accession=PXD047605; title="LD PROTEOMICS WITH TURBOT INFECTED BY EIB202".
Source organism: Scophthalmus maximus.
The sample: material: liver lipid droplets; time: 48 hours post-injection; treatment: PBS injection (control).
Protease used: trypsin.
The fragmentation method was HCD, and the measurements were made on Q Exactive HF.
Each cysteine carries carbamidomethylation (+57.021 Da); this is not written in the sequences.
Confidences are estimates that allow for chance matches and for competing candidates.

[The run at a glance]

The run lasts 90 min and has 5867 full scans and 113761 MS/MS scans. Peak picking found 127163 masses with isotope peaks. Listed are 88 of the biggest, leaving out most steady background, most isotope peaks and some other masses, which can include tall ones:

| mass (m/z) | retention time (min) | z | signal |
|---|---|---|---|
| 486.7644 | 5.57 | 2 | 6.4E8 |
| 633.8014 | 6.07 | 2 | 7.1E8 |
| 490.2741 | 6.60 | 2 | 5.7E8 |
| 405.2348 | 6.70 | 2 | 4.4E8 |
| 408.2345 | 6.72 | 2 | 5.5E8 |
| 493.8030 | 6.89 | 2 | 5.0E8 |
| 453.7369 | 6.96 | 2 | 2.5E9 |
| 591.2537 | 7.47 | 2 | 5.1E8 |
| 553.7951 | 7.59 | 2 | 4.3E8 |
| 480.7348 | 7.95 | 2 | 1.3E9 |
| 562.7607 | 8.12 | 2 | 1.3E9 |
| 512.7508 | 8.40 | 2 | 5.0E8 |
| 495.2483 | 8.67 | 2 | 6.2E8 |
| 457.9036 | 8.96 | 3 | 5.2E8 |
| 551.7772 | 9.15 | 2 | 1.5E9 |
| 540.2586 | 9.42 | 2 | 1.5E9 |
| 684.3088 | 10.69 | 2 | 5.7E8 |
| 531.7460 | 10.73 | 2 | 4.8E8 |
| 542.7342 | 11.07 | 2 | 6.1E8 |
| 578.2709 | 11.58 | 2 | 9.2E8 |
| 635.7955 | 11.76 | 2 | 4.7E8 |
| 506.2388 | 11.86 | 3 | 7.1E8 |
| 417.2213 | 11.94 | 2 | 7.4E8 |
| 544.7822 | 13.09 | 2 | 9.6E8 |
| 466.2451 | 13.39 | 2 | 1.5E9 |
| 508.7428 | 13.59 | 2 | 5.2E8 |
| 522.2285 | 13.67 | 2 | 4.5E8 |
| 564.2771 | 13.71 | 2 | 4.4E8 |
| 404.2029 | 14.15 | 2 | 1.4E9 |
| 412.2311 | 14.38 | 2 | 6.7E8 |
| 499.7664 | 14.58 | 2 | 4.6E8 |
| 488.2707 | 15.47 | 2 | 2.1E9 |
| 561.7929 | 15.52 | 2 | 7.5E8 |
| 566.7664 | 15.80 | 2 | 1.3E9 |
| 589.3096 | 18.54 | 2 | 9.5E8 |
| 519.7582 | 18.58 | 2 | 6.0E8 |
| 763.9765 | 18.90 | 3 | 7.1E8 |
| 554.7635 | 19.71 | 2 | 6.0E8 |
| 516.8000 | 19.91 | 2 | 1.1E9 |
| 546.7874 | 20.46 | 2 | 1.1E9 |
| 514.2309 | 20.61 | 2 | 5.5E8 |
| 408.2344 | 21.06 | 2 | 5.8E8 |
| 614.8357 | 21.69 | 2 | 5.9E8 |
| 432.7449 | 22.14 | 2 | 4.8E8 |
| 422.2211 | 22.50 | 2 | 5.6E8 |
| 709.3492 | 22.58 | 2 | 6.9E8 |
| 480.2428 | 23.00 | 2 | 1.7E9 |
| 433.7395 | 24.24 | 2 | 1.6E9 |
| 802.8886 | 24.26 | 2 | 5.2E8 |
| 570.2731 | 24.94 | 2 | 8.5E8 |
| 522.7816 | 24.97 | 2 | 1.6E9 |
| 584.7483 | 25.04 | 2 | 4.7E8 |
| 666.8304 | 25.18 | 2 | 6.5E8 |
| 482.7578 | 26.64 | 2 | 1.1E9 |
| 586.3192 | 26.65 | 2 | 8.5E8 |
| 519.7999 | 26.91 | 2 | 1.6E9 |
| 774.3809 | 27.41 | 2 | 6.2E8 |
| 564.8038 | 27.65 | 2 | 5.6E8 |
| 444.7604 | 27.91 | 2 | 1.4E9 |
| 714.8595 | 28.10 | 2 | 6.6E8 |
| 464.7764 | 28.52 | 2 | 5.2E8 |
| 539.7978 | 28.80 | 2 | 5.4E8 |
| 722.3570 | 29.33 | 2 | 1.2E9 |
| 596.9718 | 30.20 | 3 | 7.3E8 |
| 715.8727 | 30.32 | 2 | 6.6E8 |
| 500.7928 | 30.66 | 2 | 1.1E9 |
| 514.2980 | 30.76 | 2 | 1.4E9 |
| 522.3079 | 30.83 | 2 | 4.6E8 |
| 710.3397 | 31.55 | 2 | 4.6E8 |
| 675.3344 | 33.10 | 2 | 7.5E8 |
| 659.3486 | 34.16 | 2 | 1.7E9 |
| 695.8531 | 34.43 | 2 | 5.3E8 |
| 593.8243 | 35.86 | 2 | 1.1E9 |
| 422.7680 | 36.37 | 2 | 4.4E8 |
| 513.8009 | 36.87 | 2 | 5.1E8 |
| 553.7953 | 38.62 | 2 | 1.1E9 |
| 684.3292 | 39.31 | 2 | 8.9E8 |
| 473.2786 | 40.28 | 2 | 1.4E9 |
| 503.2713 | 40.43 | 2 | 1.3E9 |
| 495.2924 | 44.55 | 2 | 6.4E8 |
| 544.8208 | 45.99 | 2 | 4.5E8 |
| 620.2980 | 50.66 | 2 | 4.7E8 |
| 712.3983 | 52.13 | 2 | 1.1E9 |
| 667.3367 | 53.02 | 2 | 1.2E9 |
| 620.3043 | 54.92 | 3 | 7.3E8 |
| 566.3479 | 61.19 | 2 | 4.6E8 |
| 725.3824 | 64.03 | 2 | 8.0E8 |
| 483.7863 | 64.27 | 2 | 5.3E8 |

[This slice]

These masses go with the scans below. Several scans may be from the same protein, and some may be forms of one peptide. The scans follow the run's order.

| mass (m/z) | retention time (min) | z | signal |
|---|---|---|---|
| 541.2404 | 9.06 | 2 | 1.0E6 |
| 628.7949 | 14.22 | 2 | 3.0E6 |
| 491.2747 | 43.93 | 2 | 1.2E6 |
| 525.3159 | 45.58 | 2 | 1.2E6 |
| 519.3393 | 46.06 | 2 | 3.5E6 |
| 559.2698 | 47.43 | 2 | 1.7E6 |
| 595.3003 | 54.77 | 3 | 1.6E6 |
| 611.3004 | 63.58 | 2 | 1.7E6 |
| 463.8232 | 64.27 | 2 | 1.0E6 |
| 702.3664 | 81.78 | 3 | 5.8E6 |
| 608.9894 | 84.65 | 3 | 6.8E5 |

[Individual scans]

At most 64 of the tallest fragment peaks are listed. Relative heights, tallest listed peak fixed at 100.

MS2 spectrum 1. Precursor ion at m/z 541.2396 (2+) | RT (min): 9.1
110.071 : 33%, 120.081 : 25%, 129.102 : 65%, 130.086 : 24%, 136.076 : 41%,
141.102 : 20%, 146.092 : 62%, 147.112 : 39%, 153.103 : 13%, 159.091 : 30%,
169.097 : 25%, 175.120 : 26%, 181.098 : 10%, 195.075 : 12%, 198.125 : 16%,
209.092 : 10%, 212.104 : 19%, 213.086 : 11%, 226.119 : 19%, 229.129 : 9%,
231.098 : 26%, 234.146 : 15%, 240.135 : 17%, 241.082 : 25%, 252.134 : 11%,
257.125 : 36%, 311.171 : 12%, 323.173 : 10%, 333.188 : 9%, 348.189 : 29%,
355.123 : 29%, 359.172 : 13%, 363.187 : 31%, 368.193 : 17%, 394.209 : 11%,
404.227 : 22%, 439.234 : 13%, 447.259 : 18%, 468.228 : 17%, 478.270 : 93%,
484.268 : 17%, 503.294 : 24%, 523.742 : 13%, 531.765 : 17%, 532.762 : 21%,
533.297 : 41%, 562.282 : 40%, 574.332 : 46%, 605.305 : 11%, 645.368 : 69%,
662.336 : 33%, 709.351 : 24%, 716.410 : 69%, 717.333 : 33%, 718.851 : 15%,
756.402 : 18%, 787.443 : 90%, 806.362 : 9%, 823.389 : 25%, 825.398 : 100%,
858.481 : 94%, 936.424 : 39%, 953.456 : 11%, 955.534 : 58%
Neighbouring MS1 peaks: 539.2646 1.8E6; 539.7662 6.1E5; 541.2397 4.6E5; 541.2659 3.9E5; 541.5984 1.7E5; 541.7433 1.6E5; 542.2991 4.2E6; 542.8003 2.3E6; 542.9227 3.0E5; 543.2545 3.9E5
Proposed peptides: {"EENFDVNSK": 0.90}
From: Lipid scramblase CLPTM1L (F2P81_023318, A0A6A4RPL3)
Fragment annotation: {"y1-H2O": 129.102, "y5": 562.282, "y1": 147.112, "y3": 348.189, "b3-H2O": 355.123, "a2": 231.098, "F immonium": 120.081, "y7": 823.389, "b2-H2O": 241.082, "y6": 709.351, "y1-NH3": 130.086, "y4": 447.259, "y2": 234.146, "y7-NH3": 806.362}

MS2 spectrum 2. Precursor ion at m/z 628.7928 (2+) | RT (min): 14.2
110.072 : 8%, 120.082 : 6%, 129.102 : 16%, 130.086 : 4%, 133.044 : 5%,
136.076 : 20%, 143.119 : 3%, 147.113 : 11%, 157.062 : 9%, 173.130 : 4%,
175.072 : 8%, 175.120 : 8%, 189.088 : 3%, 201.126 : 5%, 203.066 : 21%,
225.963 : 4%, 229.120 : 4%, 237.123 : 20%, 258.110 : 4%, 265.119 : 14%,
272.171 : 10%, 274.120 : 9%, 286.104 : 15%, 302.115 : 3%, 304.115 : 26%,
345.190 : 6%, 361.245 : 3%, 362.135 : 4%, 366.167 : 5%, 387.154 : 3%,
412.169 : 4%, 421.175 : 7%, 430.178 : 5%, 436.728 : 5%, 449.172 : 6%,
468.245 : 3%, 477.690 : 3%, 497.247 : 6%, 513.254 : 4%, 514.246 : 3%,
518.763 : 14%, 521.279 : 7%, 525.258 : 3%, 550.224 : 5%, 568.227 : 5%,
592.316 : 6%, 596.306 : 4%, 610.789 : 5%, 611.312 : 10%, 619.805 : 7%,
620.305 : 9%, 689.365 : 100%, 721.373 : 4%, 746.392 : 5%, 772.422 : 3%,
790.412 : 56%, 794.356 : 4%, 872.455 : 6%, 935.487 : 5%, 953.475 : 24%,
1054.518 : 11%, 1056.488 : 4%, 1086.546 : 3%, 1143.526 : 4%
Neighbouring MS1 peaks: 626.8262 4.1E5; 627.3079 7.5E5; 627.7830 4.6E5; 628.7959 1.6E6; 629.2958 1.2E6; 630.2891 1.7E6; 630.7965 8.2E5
Proposed peptides: {"SDTYTPACTIK": 0.99}
From: Cationic amino acid transporter C-terminal domain-containing protein (LOC118299824, A0A8D3CU44)
Fragment annotation: {"y6": 689.365, "y7": 790.412, "b3": 304.115, "y8": 953.475, "b2": 203.066, "TY-CO internal": 237.123, "Y immonium": 136.076, "y1-H2O": 129.102, "b3-H2O": 286.104, "TY internal": 265.119, "y9-H2O²⁺": 518.763, "y9": 1054.518, "y1": 147.113, "a2": 175.072, "y4": 521.279, "y6²⁺": 345.190, "y5": 592.316, "b4-H2O": 449.172, "C(cam) immonium": 133.044, "b5": 568.227, "TYT internal": 366.167, "TPAC internal": 430.178, "y1-NH3": 130.086, "y3": 361.245}

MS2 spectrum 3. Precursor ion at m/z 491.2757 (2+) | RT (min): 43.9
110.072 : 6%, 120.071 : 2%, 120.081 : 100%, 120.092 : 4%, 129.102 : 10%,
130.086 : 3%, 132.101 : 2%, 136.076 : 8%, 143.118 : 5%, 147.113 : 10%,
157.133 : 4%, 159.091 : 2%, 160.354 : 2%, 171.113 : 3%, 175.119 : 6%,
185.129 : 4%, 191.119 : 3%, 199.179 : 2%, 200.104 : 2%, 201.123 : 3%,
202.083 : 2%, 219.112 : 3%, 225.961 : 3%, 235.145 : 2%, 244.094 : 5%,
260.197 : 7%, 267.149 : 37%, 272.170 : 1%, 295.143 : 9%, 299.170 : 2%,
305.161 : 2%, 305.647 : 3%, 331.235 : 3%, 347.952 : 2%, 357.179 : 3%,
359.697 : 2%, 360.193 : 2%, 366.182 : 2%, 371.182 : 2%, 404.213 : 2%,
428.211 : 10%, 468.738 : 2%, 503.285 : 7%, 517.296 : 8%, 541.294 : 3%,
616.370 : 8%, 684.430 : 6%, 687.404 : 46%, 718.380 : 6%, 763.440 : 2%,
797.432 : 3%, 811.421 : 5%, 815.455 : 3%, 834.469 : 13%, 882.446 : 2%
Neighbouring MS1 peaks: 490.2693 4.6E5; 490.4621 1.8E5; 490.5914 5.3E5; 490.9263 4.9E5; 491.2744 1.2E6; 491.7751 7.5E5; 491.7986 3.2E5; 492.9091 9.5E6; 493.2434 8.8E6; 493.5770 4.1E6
Proposed peptides: {"FFAINEIK": 0.99}
From: 25-hydroxycholesterol 7-alpha-hydroxylase (LOC118311337, A0A6A4TIA6)
Fragment annotation: {"F immonium": 120.081, "y6": 687.404, "a2": 267.149, "y7": 834.469, "AINE internal": 428.211, "y1-H2O": 129.102, "y1": 147.113, "b2": 295.143, "y5": 616.370, "y2": 260.197, "y4": 503.285, "NE internal": 244.094, "AI-CO internal": 157.133, "AI internal": 185.129, "INE internal": 357.179, "y1-NH3": 130.086, "FA-CO internal": 191.119, "FA internal": 219.112, "AIN internal": 299.170, "b3": 366.182}

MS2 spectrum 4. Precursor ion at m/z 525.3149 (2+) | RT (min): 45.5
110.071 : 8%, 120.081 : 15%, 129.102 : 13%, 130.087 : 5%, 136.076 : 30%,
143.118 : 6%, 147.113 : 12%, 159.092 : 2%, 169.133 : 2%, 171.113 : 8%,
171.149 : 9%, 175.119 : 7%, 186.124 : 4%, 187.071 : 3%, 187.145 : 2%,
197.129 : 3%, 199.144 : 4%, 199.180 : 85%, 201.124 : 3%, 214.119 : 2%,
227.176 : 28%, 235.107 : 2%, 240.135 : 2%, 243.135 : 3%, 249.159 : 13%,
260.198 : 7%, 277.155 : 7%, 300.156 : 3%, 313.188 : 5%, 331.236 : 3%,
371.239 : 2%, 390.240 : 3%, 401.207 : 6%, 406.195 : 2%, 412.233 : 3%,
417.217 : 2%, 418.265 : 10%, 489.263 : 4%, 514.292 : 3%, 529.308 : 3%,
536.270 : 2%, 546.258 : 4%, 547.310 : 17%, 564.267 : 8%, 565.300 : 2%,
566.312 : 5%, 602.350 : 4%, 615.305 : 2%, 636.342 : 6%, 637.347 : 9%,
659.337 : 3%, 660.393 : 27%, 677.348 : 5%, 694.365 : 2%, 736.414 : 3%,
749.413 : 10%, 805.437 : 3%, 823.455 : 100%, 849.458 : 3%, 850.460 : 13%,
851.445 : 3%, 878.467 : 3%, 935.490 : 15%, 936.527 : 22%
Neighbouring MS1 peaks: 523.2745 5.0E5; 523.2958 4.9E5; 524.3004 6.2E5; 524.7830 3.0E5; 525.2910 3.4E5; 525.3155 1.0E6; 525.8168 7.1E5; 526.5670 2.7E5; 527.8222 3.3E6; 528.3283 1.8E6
Proposed peptides: {"LLYLESAIK": 0.99}
From: 25-hydroxycholesterol 7-alpha-hydroxylase (LOC118311337, A0A6A4TIA6)
Fragment annotation: {"y7": 823.455, "a2": 199.180, "Y immonium": 136.076, "b2": 227.176, "y6": 660.393, "y8": 936.527, "y5": 547.310, "LY-CO internal": 249.159, "y1-H2O": 129.102, "y1": 147.113, "y4": 418.265, "LY internal": 277.155, "y2": 260.198, "LESA internal": 401.207, "y1-NH3": 130.087, "b3": 390.240, "y7²⁺": 412.233, "y7-H2O": 805.437, "y3": 331.236, "LE internal": 243.135, "y4-NH3²⁺": 201.124, "y5-H2O": 529.308, "YLE internal": 406.195}

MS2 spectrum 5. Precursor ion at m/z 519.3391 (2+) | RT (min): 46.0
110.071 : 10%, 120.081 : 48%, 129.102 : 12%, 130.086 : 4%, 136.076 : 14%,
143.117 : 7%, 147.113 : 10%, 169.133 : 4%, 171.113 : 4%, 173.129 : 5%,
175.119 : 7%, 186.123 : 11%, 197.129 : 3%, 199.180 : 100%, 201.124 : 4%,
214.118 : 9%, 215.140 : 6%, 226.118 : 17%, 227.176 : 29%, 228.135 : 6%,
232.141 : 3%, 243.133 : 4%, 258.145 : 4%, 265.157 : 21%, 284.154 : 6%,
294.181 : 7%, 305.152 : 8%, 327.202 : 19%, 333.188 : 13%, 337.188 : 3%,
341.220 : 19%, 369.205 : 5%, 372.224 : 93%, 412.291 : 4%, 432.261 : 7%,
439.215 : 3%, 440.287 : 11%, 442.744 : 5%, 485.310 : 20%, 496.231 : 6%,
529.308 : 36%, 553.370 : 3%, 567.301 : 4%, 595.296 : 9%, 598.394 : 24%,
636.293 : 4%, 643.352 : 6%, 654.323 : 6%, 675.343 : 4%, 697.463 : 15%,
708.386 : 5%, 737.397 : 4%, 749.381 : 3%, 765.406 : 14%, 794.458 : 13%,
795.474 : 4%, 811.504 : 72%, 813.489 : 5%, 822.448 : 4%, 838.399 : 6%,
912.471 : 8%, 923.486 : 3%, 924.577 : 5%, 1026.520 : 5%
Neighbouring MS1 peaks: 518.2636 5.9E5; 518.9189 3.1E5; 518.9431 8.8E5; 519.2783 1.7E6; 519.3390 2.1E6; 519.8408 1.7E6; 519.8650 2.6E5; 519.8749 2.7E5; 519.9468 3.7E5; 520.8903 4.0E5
Proposed peptides: {"LINVLLPQK": 0.99}
From: 25-hydroxycholesterol 7-alpha-hydroxylase (LOC118311337, A0A6A4TIA6)
Fragment annotation: {"a2": 199.180, "y3": 372.224, "y7": 811.504, "b2": 227.176, "y5": 598.394, "y4": 485.310, "INV internal": 327.202, "b3": 341.220, "PQ internal": 226.118, "y6": 697.463, "y1-H2O": 129.102, "NV-CO internal": 186.123, "b4": 440.287, "y1": 147.113, "NV internal": 214.118, "IN internal": 228.135, "y8": 924.577, "a4": 412.291, "y2-NH3": 258.145, "y1-NH3": 130.086, "b5": 553.370}

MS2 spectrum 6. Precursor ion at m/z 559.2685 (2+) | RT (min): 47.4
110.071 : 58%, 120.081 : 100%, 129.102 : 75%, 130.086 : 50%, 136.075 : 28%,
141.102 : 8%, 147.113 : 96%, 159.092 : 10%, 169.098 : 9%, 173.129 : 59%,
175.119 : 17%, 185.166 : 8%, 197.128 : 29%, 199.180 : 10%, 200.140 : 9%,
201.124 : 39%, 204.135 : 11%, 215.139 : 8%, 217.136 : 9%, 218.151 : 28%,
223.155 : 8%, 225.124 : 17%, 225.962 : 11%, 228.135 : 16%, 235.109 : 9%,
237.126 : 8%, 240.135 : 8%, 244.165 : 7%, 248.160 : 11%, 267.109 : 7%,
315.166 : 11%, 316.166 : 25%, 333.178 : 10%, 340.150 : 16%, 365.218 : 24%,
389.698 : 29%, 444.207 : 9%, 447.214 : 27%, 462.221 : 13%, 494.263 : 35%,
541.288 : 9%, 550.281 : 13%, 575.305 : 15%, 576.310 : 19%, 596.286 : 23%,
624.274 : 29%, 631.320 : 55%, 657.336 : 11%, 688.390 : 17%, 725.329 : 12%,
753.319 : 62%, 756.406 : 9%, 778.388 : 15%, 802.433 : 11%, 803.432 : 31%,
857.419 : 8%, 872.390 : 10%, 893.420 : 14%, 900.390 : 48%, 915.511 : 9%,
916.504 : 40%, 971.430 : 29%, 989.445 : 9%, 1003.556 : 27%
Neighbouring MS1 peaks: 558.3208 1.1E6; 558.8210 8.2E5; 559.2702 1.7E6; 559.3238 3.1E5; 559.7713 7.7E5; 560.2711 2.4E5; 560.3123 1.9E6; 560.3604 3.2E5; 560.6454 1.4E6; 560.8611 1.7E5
Proposed peptides: {"[-17.0265]-QLDFHEFAK": 0.99}
From: 25-hydroxycholesterol 7-alpha-hydroxylase (LOC118311337, A0A6A4TIA6)
Fragment annotation: {"F immonium": 120.081, "y1": 147.113, "y1-H2O": 129.102, "b6": 753.319, "H immonium": 110.071, "y5": 631.320, "y1-NH3": 130.086, "b7": 900.390, "y2-NH3": 201.124, "y4": 494.263, "a2": 197.128, "y6²⁺": 389.698, "b5": 624.274, "b8": 971.430, "y2": 218.151, "y7²⁺": 447.214, "y5²⁺": 316.166, "y3": 365.218, "a5": 596.286, "b2": 225.124, "b3": 340.150, "y6": 778.388, "y7": 893.420, "a6": 725.329, "a7": 872.390, "y2-H2O": 200.140, "HE internal": 267.109}

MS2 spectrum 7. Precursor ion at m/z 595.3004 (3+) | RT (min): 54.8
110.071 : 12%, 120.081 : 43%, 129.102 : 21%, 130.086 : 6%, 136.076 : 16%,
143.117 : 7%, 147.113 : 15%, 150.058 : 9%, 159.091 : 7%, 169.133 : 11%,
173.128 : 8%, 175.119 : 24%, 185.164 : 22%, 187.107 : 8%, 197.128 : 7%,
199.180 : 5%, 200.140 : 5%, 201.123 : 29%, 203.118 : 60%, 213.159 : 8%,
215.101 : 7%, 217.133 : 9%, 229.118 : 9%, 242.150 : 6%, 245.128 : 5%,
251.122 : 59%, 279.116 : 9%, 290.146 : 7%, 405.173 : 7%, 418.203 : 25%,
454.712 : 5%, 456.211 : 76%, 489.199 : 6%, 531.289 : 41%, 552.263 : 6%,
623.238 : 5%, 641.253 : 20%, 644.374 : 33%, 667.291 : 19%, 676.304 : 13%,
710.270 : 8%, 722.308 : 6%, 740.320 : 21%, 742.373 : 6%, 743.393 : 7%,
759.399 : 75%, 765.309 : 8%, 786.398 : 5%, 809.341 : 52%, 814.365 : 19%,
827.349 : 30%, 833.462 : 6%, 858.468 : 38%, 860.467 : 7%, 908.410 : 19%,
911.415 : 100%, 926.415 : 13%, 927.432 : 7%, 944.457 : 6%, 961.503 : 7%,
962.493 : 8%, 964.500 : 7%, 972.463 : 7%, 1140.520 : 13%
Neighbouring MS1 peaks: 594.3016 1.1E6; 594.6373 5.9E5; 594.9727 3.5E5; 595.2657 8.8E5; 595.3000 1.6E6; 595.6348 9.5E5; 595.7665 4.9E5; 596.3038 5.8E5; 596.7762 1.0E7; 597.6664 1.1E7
Proposed peptides: {"SDHSVDVSVVDLLQDR": 0.99}
From: Putative unconventional myosin-XV-like (SMAX5B_006378, A0A2U9CVY8)
Fragment annotation: {"y6": 759.399, "b8-H2O": 809.341, "y4": 531.289, "y7": 858.468, "y5": 644.374, "b8": 827.349, "y3": 418.203, "y1": 175.119, "b7": 740.320, "b6": 641.253, "b9-H2O": 908.410, "b9": 926.415, "b11": 1140.520, "H immonium": 110.071, "y2": 290.146, "b8-H2O²⁺": 405.173, "b7-H2O": 722.308, "y6-NH3": 742.373, "b6-H2O": 623.238, "b9-H2O²⁺": 454.712}

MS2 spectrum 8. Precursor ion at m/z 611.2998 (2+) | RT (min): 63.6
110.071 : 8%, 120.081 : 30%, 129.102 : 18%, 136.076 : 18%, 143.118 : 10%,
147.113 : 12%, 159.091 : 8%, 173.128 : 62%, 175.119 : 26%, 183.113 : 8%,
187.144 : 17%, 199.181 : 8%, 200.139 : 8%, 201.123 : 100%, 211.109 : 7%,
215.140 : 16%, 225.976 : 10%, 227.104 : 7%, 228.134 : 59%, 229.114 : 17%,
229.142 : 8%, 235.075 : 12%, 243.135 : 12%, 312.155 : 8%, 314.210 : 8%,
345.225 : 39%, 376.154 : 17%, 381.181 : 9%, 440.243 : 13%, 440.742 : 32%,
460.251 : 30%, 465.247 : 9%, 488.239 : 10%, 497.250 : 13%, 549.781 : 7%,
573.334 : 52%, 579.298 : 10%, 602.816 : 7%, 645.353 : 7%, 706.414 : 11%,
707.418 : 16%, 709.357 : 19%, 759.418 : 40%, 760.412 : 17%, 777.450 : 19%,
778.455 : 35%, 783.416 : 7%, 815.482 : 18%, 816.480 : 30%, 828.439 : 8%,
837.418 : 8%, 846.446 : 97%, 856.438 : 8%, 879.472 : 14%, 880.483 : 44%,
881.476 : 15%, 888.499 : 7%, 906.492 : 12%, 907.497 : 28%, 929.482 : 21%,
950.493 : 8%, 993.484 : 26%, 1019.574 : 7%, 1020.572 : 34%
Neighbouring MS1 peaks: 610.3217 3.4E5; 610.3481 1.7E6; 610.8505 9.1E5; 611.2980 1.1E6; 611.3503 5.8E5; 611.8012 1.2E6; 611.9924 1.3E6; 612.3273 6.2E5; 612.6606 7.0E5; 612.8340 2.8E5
Proposed peptides: no peptide assigned

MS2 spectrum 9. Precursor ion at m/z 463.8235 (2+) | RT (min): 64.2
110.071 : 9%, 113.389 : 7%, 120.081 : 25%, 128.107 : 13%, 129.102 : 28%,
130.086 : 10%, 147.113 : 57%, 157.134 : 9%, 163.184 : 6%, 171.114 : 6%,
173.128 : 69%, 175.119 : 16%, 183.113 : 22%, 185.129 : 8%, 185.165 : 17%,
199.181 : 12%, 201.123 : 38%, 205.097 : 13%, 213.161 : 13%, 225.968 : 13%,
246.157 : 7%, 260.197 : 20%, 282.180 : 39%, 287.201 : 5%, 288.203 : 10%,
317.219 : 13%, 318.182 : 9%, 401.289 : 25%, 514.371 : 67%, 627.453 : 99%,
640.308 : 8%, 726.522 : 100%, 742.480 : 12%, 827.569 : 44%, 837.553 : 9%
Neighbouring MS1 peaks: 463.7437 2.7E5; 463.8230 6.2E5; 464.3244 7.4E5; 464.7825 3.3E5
Proposed peptides: {"VTVLLLLR": 0.99}
From: Putative unconventional myosin-XV-like (SMAX5B_006378, A0A2U9CVY8)
Fragment annotation: {"y6": 726.522, "y5": 627.453, "a2": 173.128, "y4": 514.371, "y7": 827.569, "b3-H2O": 282.180, "b2": 201.123, "y3": 401.289, "b2-H2O": 183.113, "VL-CO internal": 185.165, "y1": 175.119, "VL internal": 213.161, "y2": 288.203}

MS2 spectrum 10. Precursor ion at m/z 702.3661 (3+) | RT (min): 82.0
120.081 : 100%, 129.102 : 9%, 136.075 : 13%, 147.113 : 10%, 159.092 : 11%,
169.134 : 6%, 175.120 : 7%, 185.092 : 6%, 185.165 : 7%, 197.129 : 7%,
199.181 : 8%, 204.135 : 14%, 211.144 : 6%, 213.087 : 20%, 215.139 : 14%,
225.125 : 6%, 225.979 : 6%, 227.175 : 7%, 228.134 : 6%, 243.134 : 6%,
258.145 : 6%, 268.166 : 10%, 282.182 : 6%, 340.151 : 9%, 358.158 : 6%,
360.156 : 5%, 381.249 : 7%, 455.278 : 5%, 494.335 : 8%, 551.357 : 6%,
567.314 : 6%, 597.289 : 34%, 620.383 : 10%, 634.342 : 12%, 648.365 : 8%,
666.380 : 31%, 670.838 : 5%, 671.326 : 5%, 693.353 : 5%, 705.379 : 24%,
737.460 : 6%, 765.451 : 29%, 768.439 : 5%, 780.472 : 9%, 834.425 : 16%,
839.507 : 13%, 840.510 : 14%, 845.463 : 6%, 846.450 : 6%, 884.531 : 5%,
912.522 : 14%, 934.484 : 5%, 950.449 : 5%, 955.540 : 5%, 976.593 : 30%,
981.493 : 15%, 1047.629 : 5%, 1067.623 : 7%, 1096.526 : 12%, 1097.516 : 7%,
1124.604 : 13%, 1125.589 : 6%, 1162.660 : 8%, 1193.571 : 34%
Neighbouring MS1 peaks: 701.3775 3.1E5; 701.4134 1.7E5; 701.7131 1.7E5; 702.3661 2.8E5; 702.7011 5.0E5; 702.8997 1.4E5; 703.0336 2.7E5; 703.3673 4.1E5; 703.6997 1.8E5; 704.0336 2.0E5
Proposed peptides: {"PGLLLGDVFPDFEADTTIGK": 0.99}
From: Peroxiredoxin-6 (Prx6, D8X0S5)
Fragment annotation: {"F immonium": 120.081, "y11²⁺": 597.289, "y11": 1193.571, "b7": 666.380, "b8": 765.451, "y7": 705.379, "PD internal": 213.087, "y8": 834.425, "y9": 981.493, "b9": 912.522, "y2": 204.135, "TI internal": 215.139, "b11": 1124.604, "y6": 634.342, "y10": 1096.526, "y1": 147.113, "b3": 268.166, "y1-H2O": 129.102, "b5": 494.335, "LL-CO internal": 199.181, "LL internal": 227.175, "b4": 381.249, "TI-H2O internal": 197.129, "a8": 737.460, "PD-CO internal": 185.092, "b6": 551.357, "a9": 884.531, "FPD internal": 360.156}

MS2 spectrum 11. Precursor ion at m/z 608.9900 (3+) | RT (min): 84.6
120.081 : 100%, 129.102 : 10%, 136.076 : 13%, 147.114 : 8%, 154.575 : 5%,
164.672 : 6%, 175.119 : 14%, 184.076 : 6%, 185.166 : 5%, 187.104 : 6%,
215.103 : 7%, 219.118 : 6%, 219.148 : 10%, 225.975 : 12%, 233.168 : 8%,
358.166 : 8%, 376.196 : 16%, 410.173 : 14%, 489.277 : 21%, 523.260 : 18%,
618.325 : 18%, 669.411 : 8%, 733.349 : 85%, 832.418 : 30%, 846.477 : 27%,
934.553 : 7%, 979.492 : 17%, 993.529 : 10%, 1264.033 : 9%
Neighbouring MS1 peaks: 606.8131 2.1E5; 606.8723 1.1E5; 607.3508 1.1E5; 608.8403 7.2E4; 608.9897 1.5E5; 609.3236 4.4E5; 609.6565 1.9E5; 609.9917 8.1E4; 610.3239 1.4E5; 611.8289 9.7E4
Proposed peptides: {"M[+15.9949]VYLPLLFVDELSNR": 0.99}
From: Lipid scramblase CLPTM1L (F2P81_023318, A0A6A4RPL3)
Fragment annotation: {"F immonium": 120.081, "y6": 733.349, "y7": 832.418, "b7": 846.477, "y4": 489.277, "y5": 618.325, "b4": 523.260, "y8": 979.492, "y3": 376.196, "y1": 175.119, "b3": 410.173, "Y immonium": 136.076, "b8": 993.529, "y6-H2O²⁺": 358.166, "VD internal": 215.103, "a2": 219.118}

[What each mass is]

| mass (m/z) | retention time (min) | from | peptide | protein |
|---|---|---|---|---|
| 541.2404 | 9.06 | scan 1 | EENFDVNSK | Lipid scramblase CLPTM1L (A0A6A4RPL3) |
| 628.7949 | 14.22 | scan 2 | SDTYTPACTIK | Cationic amino acid transporter C-terminal domain-containing protein (A0A8D3CU44) |
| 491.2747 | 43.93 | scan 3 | FFAINEIK | 25-hydroxycholesterol 7-alpha-hydroxylase (A0A6A4TIA6) |
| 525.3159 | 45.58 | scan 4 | LLYLESAIK | 25-hydroxycholesterol 7-alpha-hydroxylase (A0A6A4TIA6) |
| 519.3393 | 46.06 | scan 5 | LINVLLPQK | 25-hydroxycholesterol 7-alpha-hydroxylase (A0A6A4TIA6) |
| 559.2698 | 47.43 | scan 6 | [-17.0265]-QLDFHEFAK | 25-hydroxycholesterol 7-alpha-hydroxylase (A0A6A4TIA6) |
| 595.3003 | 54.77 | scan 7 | SDHSVDVSVVDLLQDR | Putative unconventional myosin-XV-like (A0A2U9CVY8) |
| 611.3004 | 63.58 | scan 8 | not assigned | - |
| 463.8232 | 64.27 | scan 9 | VTVLLLLR | Putative unconventional myosin-XV-like (A0A2U9CVY8) |
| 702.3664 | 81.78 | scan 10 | PGLLLGDVFPDFEADTTIGK | Prx6 |
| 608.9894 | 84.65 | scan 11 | M[+15.9949]VYLPLLFVDELSNR | Lipid scramblase CLPTM1L (A0A6A4RPL3) |

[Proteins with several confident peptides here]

- Scans 1 and 11: 2 peptides of Lipid scramblase CLPTM1L (F2P81_023318, A0A6A4RPL3). These scans cover residues 267-275 and 411-425 of its 703 residues.
- Scans 3, 4, 5 and 6: 4 peptides of 25-hydroxycholesterol 7-alpha-hydroxylase (LOC118311337, A0A6A4TIA6). These scans cover residues 93-101, 237-245, 341-349 and 446-453 of its 509 residues.
- Scans 7 and 9: 2 peptides of Putative unconventional myosin-XV-like (SMAX5B_006378, A0A2U9CVY8). These scans cover residues 4395-4402 and 4810-4825 of its 5317 residues.